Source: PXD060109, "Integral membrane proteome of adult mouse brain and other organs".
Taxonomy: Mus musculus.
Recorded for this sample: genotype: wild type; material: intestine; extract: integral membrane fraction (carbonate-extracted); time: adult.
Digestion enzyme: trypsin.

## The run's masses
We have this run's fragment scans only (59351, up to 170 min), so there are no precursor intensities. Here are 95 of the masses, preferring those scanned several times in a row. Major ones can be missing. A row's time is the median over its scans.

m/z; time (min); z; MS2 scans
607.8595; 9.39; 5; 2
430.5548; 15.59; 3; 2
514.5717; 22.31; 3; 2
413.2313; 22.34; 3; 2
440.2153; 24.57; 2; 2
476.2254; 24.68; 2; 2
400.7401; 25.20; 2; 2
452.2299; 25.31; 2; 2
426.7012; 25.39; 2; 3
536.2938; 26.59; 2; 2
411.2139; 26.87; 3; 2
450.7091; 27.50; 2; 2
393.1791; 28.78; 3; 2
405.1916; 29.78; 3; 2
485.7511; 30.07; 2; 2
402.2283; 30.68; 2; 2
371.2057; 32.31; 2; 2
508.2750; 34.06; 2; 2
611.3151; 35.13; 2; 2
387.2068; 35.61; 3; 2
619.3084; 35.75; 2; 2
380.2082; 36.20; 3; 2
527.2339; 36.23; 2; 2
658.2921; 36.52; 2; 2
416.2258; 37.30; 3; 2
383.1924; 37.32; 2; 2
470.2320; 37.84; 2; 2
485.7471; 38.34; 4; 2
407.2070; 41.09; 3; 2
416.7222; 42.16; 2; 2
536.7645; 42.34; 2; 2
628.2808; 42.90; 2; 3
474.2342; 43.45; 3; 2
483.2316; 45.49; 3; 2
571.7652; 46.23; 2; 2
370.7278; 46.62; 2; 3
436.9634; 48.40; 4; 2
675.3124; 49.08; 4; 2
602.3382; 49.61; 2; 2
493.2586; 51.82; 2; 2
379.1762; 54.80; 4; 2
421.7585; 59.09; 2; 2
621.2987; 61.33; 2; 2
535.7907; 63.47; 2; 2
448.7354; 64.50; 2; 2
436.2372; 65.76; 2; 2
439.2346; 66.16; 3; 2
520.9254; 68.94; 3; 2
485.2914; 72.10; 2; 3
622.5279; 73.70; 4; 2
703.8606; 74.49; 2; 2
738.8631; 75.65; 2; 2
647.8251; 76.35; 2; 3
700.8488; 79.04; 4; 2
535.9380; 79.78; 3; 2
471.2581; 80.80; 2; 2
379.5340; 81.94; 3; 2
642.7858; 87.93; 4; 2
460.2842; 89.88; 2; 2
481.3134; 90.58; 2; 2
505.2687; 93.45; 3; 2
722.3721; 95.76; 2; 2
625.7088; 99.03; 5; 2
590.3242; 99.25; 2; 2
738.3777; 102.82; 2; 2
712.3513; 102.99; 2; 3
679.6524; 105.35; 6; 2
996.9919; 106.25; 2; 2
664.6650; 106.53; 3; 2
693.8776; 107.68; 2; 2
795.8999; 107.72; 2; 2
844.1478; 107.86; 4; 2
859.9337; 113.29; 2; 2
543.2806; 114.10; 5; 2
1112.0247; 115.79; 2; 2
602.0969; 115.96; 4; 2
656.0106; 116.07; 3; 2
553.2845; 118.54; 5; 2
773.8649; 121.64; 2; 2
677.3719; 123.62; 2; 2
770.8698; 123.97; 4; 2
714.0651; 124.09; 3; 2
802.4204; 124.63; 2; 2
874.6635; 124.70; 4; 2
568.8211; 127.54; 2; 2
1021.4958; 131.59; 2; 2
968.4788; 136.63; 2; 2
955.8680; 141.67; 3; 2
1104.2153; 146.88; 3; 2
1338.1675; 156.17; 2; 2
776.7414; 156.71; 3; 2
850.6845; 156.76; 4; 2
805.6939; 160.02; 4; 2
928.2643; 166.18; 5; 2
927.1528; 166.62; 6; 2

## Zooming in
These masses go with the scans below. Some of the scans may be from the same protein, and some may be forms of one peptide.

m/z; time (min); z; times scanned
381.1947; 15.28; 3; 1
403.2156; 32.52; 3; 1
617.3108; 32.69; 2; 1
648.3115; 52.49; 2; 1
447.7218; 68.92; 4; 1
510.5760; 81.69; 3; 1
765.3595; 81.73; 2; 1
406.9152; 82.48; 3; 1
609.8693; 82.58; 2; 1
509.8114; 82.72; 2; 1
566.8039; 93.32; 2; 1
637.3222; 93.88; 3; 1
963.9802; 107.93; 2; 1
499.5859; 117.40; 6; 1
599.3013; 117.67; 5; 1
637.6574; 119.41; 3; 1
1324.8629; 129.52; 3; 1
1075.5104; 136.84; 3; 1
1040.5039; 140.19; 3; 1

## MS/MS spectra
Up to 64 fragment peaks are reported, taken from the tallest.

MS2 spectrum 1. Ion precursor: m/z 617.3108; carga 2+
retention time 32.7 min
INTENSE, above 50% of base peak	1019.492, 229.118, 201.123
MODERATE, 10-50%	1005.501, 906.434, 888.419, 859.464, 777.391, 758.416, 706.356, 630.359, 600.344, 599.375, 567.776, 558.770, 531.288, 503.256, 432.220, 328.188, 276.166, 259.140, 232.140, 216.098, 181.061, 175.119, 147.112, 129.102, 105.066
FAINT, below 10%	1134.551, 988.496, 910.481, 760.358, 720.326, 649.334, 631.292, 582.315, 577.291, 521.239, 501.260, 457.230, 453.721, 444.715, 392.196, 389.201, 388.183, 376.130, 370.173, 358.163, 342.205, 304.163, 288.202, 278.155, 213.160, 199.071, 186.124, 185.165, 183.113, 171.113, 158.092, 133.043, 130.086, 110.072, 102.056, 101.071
Proposed sequence: VEVEAGKENMK
Posterior probability: 0.99
Fragment matches: 229.118 b2 | 201.123 a2 | 777.391 y7 | 906.434 y8 | 1005.501 y9 | 503.256 y9^2 | 706.356 y6 | 129.102 y1-18 | 567.776 y10^2 | 147.112 y1 | 558.770 y10-18^2 | 328.188 b3 | 888.419 y8-18 | 392.196 y3 | 444.715 y8-18^2 | 389.201 y7^2 | 453.721 y8^2 | 358.163 int(EVE) | 521.239 y4 | 130.086 y1-17 | 102.056 immonium E | 1134.551 y10 | 760.358 y7-17 | 457.230 b4 | 278.155 y2 | 186.124 int(GK) | 649.334 y5
Probable second peptide in the scan: SQC(cam)TQVVQER [z=2] - 175.119 y1 | 216.098 b2 | 304.163 y2 | 376.130 b3 | 432.220 y3 | 531.288 y4 | 630.359 y5 | 758.416 y6 | 859.464 y7 | 1019.492 y8

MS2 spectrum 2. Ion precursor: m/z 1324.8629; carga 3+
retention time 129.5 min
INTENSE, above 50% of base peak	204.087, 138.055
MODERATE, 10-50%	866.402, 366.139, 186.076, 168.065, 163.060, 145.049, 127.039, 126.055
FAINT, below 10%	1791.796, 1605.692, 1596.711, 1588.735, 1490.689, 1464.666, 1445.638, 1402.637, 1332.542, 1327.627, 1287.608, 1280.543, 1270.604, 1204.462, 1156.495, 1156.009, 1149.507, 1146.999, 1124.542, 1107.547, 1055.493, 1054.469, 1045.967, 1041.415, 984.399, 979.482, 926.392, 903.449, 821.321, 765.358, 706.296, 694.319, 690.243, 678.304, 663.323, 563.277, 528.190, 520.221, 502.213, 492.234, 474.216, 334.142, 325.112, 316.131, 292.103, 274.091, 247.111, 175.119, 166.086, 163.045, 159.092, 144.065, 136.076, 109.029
Proposed sequence: VM(ox)SWWDYGYQITAMANR, glycosylated (about 1865 Da of glycan, composition uncertain)
Posterior probability: 0.90
Fragment matches: 204.087 oxonium HexNAc | 138.055 oxonium HexNAc fragment | 168.065 oxonium HexNAc-2H2O | 186.076 oxonium HexNAc-H2O | 366.139 oxonium HexHexNAc | 144.065 oxonium HexNAc fragment | 247.111 b2 | 1107.547 y10-17 | 1156.009 Y1^2 | 502.213 b4-18 | 1054.469 Y0^2 | 175.119 y1 | 1124.542 y10 | 528.190 oxonium Hex2HexNAc | 334.142 b3 | 1270.604 y11-17 | 520.221 b4 | 984.399 b7 | 663.323 y6 | 821.321 b6 | 1204.462 b9 | 1332.542 b10 | 1402.637 y12 | 1445.638 b11 | 1588.735 y13 | 159.092 immonium W | 316.131 b3-18 | 678.304 a5 | 1041.415 b8 | 136.076 immonium Y | 474.216 y4-17 | 706.296 b5 | 1287.608 y11

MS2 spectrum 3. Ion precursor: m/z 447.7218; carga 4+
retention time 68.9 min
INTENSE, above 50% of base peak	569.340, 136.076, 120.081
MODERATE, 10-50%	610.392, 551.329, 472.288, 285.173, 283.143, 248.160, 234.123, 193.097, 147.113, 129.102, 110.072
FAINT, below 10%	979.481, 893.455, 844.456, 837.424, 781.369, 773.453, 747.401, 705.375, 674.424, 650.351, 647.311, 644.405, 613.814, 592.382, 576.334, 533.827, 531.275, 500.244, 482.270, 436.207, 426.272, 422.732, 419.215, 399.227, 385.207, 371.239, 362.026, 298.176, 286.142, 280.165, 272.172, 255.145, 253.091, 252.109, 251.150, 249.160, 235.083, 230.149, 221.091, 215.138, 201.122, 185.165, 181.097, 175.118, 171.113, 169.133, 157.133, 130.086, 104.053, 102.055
Proposed sequence: FYNHPVHFVFHDTK
Posterior probability: 0.90
Fragment matches: 120.081 immonium F | 136.076 immonium Y | 110.072 immonium H | 129.102 y1-18 | 248.160 y2 | 147.113 y1 | 283.143 a2 | 647.311 y5 | 130.086 y1-17 | 252.109 int(NH) | 253.091 int(HD) | 230.149 y2-18 | 613.814 y10^2 | 500.244 y4 | 893.455 y7

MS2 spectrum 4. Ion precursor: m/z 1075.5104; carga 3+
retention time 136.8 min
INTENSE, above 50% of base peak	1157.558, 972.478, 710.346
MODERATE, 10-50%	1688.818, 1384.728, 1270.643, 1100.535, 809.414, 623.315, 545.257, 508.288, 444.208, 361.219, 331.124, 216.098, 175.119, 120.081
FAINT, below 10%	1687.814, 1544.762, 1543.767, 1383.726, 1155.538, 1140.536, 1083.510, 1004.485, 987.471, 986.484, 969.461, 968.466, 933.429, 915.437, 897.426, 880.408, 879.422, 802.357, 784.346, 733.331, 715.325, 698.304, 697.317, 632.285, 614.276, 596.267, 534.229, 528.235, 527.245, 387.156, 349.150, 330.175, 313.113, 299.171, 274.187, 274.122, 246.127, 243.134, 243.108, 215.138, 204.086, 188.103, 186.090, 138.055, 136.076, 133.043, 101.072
Proposed sequence: NTDLTSTSLAGSNQFGSC(cam)ILGQYVSDFSVR
Posterior probability: 0.99
Fragment matches: 1157.558 y10 | 710.346 y6 | 972.478 y8 | 809.414 y7 | 1270.643 y11 | 508.288 y4 | 216.098 b2 | 175.119 y1 | 361.219 y3 | 331.124 b3 | 623.315 y5 | 545.257 b5 | 1100.535 y9 | 120.081 immonium F | 444.208 b4 | 1688.818 y15 M+1 | 1384.728 y12 M+1 | 274.187 y2 | 614.276 b6-18 | 527.245 b5-18 | 1383.726 y12 | 987.471 b10-17 | 136.076 immonium Y | 915.437 b9-18 | 1140.536 y10-17 | 1004.485 b10 | 246.127 int(C(cam)I-28) | 986.484 b10-18 | 1687.814 y15 | 1083.510 y9-17 | 133.043 immonium C(cam) | 715.325 b7-18 | 274.122 int(C(cam)I) | 1544.762 y13 M+1 | 802.357 b8-18 | 349.150 int(GQY) | 299.171 int(LGQ) | 632.285 b6 | 313.113 b3-18 | 243.108 int(NQ) | 215.138 int(LT) | 101.072 immonium Q | 528.235 b5-17 | 188.103 a2 | 733.331 b7 | 1543.767 y13

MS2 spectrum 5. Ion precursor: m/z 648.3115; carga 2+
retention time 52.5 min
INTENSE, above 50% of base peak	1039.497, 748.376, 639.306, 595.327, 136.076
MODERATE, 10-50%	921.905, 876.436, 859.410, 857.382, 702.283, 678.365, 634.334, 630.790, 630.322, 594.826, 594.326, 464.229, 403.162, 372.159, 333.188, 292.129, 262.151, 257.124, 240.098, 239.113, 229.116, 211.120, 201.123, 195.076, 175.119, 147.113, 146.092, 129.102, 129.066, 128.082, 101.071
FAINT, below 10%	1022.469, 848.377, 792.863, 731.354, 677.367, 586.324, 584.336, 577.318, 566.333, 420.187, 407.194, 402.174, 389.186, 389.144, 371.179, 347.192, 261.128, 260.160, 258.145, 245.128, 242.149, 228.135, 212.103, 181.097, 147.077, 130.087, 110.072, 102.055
Proposed sequence: QQYQNGLMASR
Posterior probability: 0.99
Fragment matches: 639.306 parent-18^2 | 1039.497 y9 | 136.076 immonium Y | 748.376 y7 | 634.334 y6 | 175.119 y1 | 876.436 y8 | 239.113 b2-18 | 240.098 b2-17 | 464.229 y4 | 333.188 y3 | 859.410 y8-17 | 101.071 a1 | 257.124 b2 | 292.129 int(QY) | 403.162 b3-17 | 262.151 y2 | 702.283 b6-17 | 577.318 y5 | 420.187 b3 | 1022.469 y9-17 | 731.354 y7-17 | 402.174 b3-18

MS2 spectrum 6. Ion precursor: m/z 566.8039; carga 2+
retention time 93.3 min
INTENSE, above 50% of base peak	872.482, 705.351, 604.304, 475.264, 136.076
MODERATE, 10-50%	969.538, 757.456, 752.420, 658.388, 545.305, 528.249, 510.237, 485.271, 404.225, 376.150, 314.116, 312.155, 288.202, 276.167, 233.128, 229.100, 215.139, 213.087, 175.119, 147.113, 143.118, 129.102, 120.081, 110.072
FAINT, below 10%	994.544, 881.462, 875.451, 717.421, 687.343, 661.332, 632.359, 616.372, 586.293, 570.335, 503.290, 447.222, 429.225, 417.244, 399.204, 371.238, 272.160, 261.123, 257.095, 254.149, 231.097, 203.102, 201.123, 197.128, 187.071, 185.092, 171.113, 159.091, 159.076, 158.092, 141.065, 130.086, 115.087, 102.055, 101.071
Proposed sequence: YPDVIQELR
Posterior probability: 0.99
Fragment matches: 136.076 immonium Y | 872.482 y7 | 658.388 y5 | 485.271 y8^2 | 175.119 y1 | 545.305 y4 | 757.456 y6 | 969.538 y8 | 312.155 int(PDV) | 288.202 y2 | 233.128 a2 | 376.150 b3 | 102.055 immonium E | 101.071 immonium Q | 158.092 y1-17 | 417.244 y3 | 261.123 b2
Probable second peptide in the scan: KTYAEILEPFHPVR [z=3] - 371.238 y3 | 752.420 y6 | 881.462 y7 | 994.544 y8

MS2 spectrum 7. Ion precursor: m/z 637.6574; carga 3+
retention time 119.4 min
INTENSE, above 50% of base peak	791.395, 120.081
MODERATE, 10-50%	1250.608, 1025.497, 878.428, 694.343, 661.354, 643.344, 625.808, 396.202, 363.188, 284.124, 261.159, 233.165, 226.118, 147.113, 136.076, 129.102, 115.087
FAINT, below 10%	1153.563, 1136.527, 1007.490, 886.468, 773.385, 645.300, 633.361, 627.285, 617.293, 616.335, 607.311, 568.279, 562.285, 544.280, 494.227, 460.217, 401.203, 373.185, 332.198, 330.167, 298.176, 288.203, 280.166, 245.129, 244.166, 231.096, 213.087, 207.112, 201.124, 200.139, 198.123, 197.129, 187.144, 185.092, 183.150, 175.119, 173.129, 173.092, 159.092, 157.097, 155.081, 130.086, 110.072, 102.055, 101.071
Proposed sequence: FLATEVPQFSPSLMSEK
Posterior probability: 0.99
Fragment matches: 120.081 immonium F | 791.395 y7 | 233.165 a2 | 226.118 int(PQ) | 1025.497 y9 | 878.428 y8 | 261.159 b2 | 396.202 y7^2 | 129.102 y1-18 | 661.354 b6 | 1250.608 y11 | 625.808 y11^2 | 694.343 y6 | 363.188 y3 | 147.113 y1 | 643.344 b6-18 | 494.227 y4 | 562.285 b5 | 607.311 y5 | 886.468 b8 | 231.096 int(TE) | 617.293 y11-17^2 | 101.071 immonium Q | 460.217 int(PQFS) | 373.185 int(PQF) | 201.124 int(SL) | 198.123 int(PQ-28) | 185.092 int(SP) | 1136.527 y10-17 | 298.176 int(PSL) | 130.086 y1-17 | 102.055 immonium E | 401.203 int(ATEV) | 332.198 b3 | 157.097 int(SP-28) | 773.385 y7-18 | 544.280 b5-18 | 330.167 int(TEV) | 173.092 y3-18^2 | 633.361 a6 | 213.087 int(TE-18) | 1153.563 y10 | 1007.490 y9-18 | 568.279 y10-18^2 | 173.129 int(SL-28) | 280.166 int(PSL-18) | 197.129 int(VP)

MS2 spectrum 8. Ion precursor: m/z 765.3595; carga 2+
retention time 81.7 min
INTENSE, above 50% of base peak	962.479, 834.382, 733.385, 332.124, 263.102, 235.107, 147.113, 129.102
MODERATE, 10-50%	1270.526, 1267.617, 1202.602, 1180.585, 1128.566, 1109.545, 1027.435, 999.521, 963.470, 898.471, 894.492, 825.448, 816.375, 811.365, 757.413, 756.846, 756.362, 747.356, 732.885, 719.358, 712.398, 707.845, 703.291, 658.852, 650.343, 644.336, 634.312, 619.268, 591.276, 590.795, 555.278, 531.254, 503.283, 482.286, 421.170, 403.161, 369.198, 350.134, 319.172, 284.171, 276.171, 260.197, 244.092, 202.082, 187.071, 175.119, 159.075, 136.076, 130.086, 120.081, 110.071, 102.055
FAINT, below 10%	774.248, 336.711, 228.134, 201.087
Proposed sequence: DFSAFKDTDNELK
Posterior probability: 0.99
Fragment matches: 235.107 a2 | 129.102 y1-18 | 147.113 y1 | 263.102 b2 | 962.479 y8 | 834.382 y7 | 332.124 b3-18 | 403.161 b4-18 | 260.197 y2 | 120.081 immonium F | 1109.545 y9 | 634.312 y11^2 | 350.134 b3 | 130.086 y1-17 | 503.283 y4 | 719.358 y6 | 102.055 immonium E | 1267.617 y11 | 1027.435 b9 | 707.845 y12^2 | 1180.585 y10 | 276.171 int(FK) | 1270.526 b11 | 756.846 parent-17^2 | 421.170 b4 | 590.795 y10^2 | 159.075 int(SA) | 555.278 y9^2 | 816.375 y7-18 | 811.365 b7 | 244.092 int(NE)

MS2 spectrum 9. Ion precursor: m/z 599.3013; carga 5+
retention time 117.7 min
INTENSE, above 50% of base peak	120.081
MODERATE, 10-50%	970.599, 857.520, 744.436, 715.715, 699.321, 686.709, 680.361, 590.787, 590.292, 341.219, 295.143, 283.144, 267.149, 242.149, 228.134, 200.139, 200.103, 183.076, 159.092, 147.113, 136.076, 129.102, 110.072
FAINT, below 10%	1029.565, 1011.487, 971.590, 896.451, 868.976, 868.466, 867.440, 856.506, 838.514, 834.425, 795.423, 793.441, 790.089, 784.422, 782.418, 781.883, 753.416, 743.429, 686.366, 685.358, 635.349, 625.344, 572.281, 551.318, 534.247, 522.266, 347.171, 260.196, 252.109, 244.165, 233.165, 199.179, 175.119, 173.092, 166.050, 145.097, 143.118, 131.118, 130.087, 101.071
Proposed sequence: FYNHPVHFVFHDTKLDAMLEEFKK
Posterior probability: 0.60
Fragment matches: 120.081 immonium F | 129.102 y1-18 | 110.072 immonium H | 136.076 immonium Y | 147.113 y1 | 680.361 y5 | 283.144 a2 | 130.087 y1-17 | 793.441 y6 | 551.318 y4

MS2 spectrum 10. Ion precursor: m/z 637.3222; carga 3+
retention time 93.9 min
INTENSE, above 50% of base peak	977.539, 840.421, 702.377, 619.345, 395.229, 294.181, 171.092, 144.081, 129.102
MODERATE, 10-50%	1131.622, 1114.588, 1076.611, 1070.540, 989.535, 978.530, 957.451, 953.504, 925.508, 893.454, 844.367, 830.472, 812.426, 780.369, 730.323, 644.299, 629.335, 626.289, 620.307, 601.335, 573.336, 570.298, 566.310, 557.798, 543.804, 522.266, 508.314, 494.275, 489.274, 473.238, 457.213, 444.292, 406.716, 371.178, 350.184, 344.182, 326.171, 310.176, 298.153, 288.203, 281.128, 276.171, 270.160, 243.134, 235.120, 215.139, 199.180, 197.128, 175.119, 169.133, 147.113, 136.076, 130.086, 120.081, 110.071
Proposed sequence: VDREGSPVLLNC(cam)LM(ox)YK
Posterior probability: 0.99
Fragment matches: 840.421 b8 | 129.102 y1-18 | 147.113 y1 | 844.367 y6 | 953.504 b9 | 644.299 b6 | 812.426 a8 | 780.369 y6-64 | 957.451 y7 | 371.178 b7^2 | 925.508 a9 | 136.076 immonium Y | 893.454 y7-64 | 730.323 y5 | 130.086 y1-17 | 457.213 y3 | 310.176 y2 | 626.289 b6-18 | 570.298 y4 | 1070.540 y8

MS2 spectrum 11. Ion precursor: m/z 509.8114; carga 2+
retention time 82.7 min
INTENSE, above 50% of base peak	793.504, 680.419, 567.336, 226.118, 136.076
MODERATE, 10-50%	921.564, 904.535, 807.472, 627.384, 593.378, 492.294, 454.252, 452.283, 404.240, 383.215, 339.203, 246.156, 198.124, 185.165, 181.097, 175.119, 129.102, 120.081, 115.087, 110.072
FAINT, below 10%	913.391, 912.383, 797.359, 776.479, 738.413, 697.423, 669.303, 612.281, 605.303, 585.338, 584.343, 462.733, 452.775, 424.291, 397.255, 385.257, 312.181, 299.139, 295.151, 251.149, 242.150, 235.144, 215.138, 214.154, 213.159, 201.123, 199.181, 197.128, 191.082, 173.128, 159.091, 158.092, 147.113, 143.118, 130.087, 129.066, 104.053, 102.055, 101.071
Proposed sequence: PQLLLAAHR
Posterior probability: 0.99
Fragment matches: 793.504 y7 | 226.118 b2 | 680.419 y6 | 567.336 y5 | 175.119 y1 | 339.203 b3 | 454.252 y4 | 921.564 y8 | 198.124 a2 | 110.072 immonium H | 452.283 b4 | 904.535 y8-17 | 383.215 y3 | 101.071 immonium Q | 312.181 y2 | 214.154 int(QL-28) | 158.092 y1-17 | 452.775 y8-17^2 | 242.150 int(QL) | 397.255 y7^2 | 295.151 y2-17 | 424.291 a4 | 776.479 y7-17

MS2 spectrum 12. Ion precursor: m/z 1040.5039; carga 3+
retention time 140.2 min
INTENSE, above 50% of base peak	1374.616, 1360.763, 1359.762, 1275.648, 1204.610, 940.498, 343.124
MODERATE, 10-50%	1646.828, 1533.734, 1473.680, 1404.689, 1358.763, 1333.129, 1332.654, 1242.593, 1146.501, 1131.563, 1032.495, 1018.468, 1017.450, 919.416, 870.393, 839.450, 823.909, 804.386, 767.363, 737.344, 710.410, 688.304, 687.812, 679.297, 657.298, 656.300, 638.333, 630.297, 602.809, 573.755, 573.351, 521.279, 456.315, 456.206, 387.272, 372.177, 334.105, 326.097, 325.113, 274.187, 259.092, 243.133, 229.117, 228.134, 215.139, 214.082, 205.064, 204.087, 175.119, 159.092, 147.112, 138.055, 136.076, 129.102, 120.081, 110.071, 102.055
Proposed sequence: (fo)-NAEIGNKDFELDVLEEAYTTEHWLVR
Posterior probability: 0.80
Fragment matches: 343.124 b3 | 1204.610 y9 | 1374.616 b12 | 1275.648 y10 | 940.498 y7 | 214.082 b2 | 1404.689 y11 | 710.410 y5 | 136.076 immonium Y | 1533.734 y12 | 175.119 y1 | 456.206 b4 | 120.081 immonium F | 573.351 y4 | 243.133 int(EI) | 1146.501 b10 | 687.812 b12^2 | 110.071 immonium H | 839.450 y6 | 573.755 b10^2 | 1473.680 b13 | 870.393 b8 | 737.344 b13^2 | 387.272 y3 | 1646.828 y13 | 1332.654 y22^2 | 102.055 immonium E | 159.092 immonium W | 602.809 y9^2 | 372.177 int(LEE) | 215.139 int(EI-28) | 274.187 y2 | 326.097 b3-17 | 259.092 int(EE) | 767.363 y12^2 | 521.279 y8^2 | 229.117 int(LD) | 823.909 y13^2 | 638.333 y10^2 | 679.297 b12-17^2 | 325.113 b3-18 | 630.297 b11^2

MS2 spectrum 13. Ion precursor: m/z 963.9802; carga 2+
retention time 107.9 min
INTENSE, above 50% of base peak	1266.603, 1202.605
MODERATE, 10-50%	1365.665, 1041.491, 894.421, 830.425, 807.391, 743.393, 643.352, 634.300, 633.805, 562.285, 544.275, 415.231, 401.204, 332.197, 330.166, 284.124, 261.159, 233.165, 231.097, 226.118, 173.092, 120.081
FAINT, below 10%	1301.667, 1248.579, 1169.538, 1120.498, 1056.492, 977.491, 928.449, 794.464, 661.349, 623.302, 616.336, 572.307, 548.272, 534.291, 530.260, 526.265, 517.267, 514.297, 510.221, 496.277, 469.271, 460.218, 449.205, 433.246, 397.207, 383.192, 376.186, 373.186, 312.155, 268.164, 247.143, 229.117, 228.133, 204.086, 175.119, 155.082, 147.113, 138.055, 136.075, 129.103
Relative to scan 7, this peptide measures about 16.00 Da heavier. The peaks in common include that scan's b2, b3, b5, b6 and y1. Shifted by that mass: scan 7's y4 to 510.221, y5 to 623.302, y7 to 807.391, y8 to 894.421, y9 to 1041.491.
Proposed sequence: FLATEVPQFSPSLM(ox)SEK
Posterior probability: 0.99
Fragment matches: 1266.603 y11 | 1202.605 y11-64 | 261.159 b2 | 807.391 y7 | 233.165 a2 | 743.393 y7-64 | 120.081 immonium F | 544.275 b5-18 | 894.421 y8 | 562.285 b5 | 1041.491 y9 | 415.231 b4-18 | 231.097 int(TE) | 226.118 int(PQ) | 332.197 b3 | 830.425 y8-64 | 401.204 int(ATEV) | 330.166 int(TEV) | 633.805 y11^2 | 1365.665 y12 | 173.092 int(AT) | 977.491 y9-64 | 373.186 int(PQF) | 1301.667 y12-64 | 460.218 int(PQFS) | 129.103 y1-18 | 510.221 y4 | 147.113 y1 | 433.246 b4 | 155.082 int(AT-18) | 229.117 int(EV) | 534.291 a5 | 661.349 b6 | 312.155 int(TEV-18) | 1169.538 y10 | 1248.579 y11-18 | 623.302 y5

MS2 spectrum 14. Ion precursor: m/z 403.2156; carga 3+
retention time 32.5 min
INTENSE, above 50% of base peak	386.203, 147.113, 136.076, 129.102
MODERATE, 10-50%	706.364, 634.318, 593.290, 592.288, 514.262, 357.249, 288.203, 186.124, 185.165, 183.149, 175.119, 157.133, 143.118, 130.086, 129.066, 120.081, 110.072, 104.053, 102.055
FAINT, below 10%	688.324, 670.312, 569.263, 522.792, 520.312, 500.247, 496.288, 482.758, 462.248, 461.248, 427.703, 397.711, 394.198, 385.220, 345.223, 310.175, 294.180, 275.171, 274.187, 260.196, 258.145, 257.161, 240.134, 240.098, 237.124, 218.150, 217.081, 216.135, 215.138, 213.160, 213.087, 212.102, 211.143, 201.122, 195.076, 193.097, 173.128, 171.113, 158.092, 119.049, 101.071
Proposed sequence: KQQDSTYPIK
Posterior probability: 0.99
Fragment matches: 129.102 y1-18 | 136.076 immonium Y | 147.113 y1 | 357.249 y3 | 130.086 y1-17 | 120.081 b2-18^2 | 500.247 b4 | 260.196 y2 | 520.312 y4 | 240.134 b2-17 | 101.071 immonium Q | 257.161 b2 | 385.220 b3 | 688.324 b6 | 569.263 b5-18 | 670.312 b6-18

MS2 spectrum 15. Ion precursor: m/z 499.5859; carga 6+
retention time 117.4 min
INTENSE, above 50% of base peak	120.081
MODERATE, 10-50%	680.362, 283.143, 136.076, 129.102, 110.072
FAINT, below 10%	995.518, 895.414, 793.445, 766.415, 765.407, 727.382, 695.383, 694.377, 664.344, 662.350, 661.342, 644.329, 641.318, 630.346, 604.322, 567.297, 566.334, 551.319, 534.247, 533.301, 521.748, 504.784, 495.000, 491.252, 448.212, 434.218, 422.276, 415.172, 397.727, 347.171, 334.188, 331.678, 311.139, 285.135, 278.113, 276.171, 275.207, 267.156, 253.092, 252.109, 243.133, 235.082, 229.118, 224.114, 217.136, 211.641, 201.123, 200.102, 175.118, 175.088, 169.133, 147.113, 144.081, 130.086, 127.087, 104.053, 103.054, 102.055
Proposed sequence: FYNHPVHFVFHDTKLDAMLEEFKK
Posterior probability: 0.90
Fragment matches: 120.081 immonium F | 129.102 y1-18 | 136.076 immonium Y | 110.072 immonium H | 680.362 y5 | 283.143 a2 | 104.053 immonium M | 102.055 immonium E | 793.445 y6 | 147.113 y1 | 551.319 y4 | 276.171 int(FK) | 252.109 int(NH) | 130.086 y1-17 | 422.276 y3 | 662.350 y5-18 | 275.207 y2 | 448.212 b7^2 | 415.172 int(YNH) | 267.156 y4-18^2 | 331.678 y5-18^2 | 521.748 b8^2 | 211.641 y3^2 | 311.139 b2 | 895.414 b7 | 334.188 int(HPV) | 253.092 int(HD) | 995.518 y8 | 224.114 int(NH-28) | 285.135 int(HF) | 243.133 int(LE) | 201.123 int(LD-28) | 229.118 int(LD) | 278.113 int(YN)

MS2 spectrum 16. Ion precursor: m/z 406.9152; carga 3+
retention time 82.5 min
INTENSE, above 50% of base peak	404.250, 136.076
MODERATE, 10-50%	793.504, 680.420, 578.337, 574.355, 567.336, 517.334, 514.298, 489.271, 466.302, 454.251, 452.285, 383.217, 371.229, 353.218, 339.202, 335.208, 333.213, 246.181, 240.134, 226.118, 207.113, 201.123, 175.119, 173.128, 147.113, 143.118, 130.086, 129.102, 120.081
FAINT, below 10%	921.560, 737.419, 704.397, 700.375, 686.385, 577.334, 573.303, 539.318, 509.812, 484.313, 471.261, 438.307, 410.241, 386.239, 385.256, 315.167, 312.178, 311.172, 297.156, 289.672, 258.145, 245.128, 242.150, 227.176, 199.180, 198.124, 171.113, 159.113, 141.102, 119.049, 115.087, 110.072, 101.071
Compared with scan 11, this peptide measures about 200.12 Da heavier. Shared peaks include that scan's y1, y2, y3, y4, y5, y6, y7 and y8. Moved by the same mass: scan 11's b3 to 539.318 (b5 here).
Proposed sequence: ISPQLLLAAHR
Posterior probability: 0.99
Fragment matches: 454.251 y4 | 567.336 y5 | 793.504 y7 | 680.420 y6 | 339.202 int(PQL) | 173.128 a2 | 175.119 y1 | 383.217 y3 | 452.285 int(PQLL) | 201.123 b2 | 514.298 b10-17^2 | 509.812 y9^2 | 921.560 y8 | 312.178 y2 | 101.071 immonium Q | 110.072 immonium H | 539.318 b5

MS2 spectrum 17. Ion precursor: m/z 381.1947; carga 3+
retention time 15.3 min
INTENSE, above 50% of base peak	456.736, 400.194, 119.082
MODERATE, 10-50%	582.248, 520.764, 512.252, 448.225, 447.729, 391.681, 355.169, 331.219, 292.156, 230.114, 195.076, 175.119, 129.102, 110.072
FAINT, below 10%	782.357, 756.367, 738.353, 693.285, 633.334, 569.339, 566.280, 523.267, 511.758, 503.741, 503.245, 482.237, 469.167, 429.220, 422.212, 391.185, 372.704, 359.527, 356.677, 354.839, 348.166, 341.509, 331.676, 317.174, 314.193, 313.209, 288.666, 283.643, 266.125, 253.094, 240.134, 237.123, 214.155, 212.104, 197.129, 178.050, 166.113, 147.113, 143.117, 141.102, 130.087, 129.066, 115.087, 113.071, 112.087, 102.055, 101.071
Proposed sequence: TQISEHDRR
Posterior probability: 0.99
Fragment matches: 456.736 y7^2 | 400.194 y6^2 | 512.252 y8-17^2 | 175.119 y1 | 110.072 immonium H | 331.219 y2 | 230.114 b2 | 292.156 y4^2 | 520.764 y8^2 | 391.681 y6-17^2 | 448.225 y7-17^2 | 447.729 y7-18^2 | 101.071 immonium Q | 166.113 y2^2 | 469.167 int(SEHD) | 212.104 b2-18 | 112.087 immonium R-17 | 253.094 int(HD) | 313.209 y2-18 | 782.357 y6-17 | 283.643 y4-17^2 | 511.758 y8-18^2 | 356.677 y5^2 | 391.185 y6-18^2 | 566.280 y4-17 | 314.193 y2-17 | 429.220 y3-17 | 102.055 immonium E | 348.166 y5-17^2

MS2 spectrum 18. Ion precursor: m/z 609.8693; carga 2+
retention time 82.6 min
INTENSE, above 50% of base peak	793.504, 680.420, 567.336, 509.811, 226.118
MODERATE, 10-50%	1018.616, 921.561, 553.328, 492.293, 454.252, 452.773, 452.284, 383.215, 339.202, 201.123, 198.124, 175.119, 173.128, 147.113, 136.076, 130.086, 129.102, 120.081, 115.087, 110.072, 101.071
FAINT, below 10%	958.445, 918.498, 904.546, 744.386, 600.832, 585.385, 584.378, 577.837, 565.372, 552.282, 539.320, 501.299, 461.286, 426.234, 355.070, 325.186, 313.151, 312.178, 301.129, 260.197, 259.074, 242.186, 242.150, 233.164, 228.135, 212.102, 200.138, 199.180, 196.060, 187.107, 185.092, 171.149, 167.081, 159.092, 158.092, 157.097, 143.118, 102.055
The same neutral mass as scan 16, at another charge and at about the same time. Recurring here: that scan's y2, y3, y4, y5, y6, y7, y8 and y9^2.
Proposed sequence: ISPQLLLAAHR
Posterior probability: 0.99
Fragment matches: 509.811 y9^2 | 793.504 y7 | 226.118 int(PQ) | 680.420 y6 | 567.336 y5 | 454.252 y4 | 1018.616 y9 | 339.202 int(PQL) | 175.119 y1 | 921.561 y8 | 452.284 int(PQLL) | 173.128 a2 | 383.215 y3 | 110.072 immonium H | 553.328 y10^2 | 201.123 b2 | 198.124 int(PQ-28) | 101.071 immonium Q | 452.773 y8-17^2 | 426.234 b4 | 539.320 b5 | 312.178 y2 | 185.092 int(SP) | 242.150 int(QL) | 461.286 y8^2 | 158.092 y1-17 | 157.097 int(SP-28) | 501.299 y9-17^2 | 313.151 int(SPQ) | 565.372 int(PQLLL) | 167.081 int(SP-18)

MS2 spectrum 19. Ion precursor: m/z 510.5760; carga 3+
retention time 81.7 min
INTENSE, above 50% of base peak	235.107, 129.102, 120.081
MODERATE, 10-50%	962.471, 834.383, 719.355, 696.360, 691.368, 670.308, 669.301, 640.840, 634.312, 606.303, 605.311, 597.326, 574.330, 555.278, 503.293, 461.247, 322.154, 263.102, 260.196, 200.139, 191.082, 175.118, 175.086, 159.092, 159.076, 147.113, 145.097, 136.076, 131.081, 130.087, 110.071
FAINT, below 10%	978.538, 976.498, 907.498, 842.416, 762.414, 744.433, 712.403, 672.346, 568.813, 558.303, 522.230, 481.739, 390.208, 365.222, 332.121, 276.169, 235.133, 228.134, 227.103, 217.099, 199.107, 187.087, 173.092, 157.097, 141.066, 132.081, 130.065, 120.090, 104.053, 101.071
The same neutral mass as scan 8, at another charge and at about the same time. Recurring here: scan 8's b2, y1, y2, y6, y7, y8, y9^2 and y11^2.
Proposed sequence: DFSAFKDTDNELK
Posterior probability: 0.99
Fragment matches: 235.107 a2 | 120.081 immonium F | 129.102 y1-18 | 147.113 y1 | 834.383 y7 | 260.196 y2 | 962.471 y8 | 130.087 y1-17 | 634.312 y11^2 | 263.102 b2 | 555.278 y9^2 | 719.355 y6 | 332.121 b3-18 | 481.739 y8^2
Probable second peptide in the scan: TAIQHAYGLLASQR [z=3] - 173.092 b2 | 175.118 y1 | 390.208 y3 | 461.247 y4 | 574.330 y5 | 744.433 y7 | 842.416 b8 | 907.498 y8 | 978.538 y9

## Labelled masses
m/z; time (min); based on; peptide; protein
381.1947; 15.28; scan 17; TQISEHDRR; Mfsd11
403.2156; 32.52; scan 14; KQQDSTYPIK; Stt3a
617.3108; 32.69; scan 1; VEVEAGKENMK; Cnnm4
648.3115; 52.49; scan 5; QQYQNGLMASR; Cnnm4
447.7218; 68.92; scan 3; FYNHPVHFVFHDTK; Cnnm4
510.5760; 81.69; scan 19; DFSAFKDTDNELK; Cnnm4
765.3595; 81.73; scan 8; DFSAFKDTDNELK; Cnnm4
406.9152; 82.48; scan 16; ISPQLLLAAHR; Cnnm4
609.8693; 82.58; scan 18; ISPQLLLAAHR; Cnnm4
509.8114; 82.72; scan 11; PQLLLAAHR; Cnnm4
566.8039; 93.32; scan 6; YPDVIQELR; Cnnm4
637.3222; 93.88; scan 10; VDREGSPVLLNC(cam)LM(ox)YK; Stt3a
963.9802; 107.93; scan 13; FLATEVPQFSPSLM(ox)SEK; Cnnm4
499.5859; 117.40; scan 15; FYNHPVHFVFHDTKLDAMLEEFKK; Cnnm4
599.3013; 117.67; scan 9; FYNHPVHFVFHDTKLDAMLEEFKK (uncertain); Cnnm4, if the peptide is right
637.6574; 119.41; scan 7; FLATEVPQFSPSLMSEK; Cnnm4
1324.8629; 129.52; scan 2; VM(ox)SWWDYGYQITAMANR carrying about 1865 Da of N-glycan of unsettled composition; Stt3a
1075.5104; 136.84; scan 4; NTDLTSTSLAGSNQFGSC(cam)ILGQYVSDFSVR; Cnnm4
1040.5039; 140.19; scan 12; (fo)-NAEIGNKDFELDVLEEAYTTEHWLVR (uncertain); Stt3a, if the peptide is right

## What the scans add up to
- Scans 1, 3, 4, 5, 6, 7, 8, 11, 13, 15, 16, 18 and 19: 10 peptides of Metal transporter CNNM4 (Cnnm4, Q69ZF7). These scans cover residues 441-464, 528-540, 543-570, 578-586, 617-627, 668-697 and 710-720 of its 771 residues. Scan 9 may belong here too.
- Scans 2, 10 and 14: 3 peptides of Dolichyl-diphosphooligosaccharide--protein glycosyltransferase subunit STT3A (Stt3a, P46978). These scans cover residues 444-453, 522-538 and 626-641 of its 705 residues. Scan 12 may belong here too.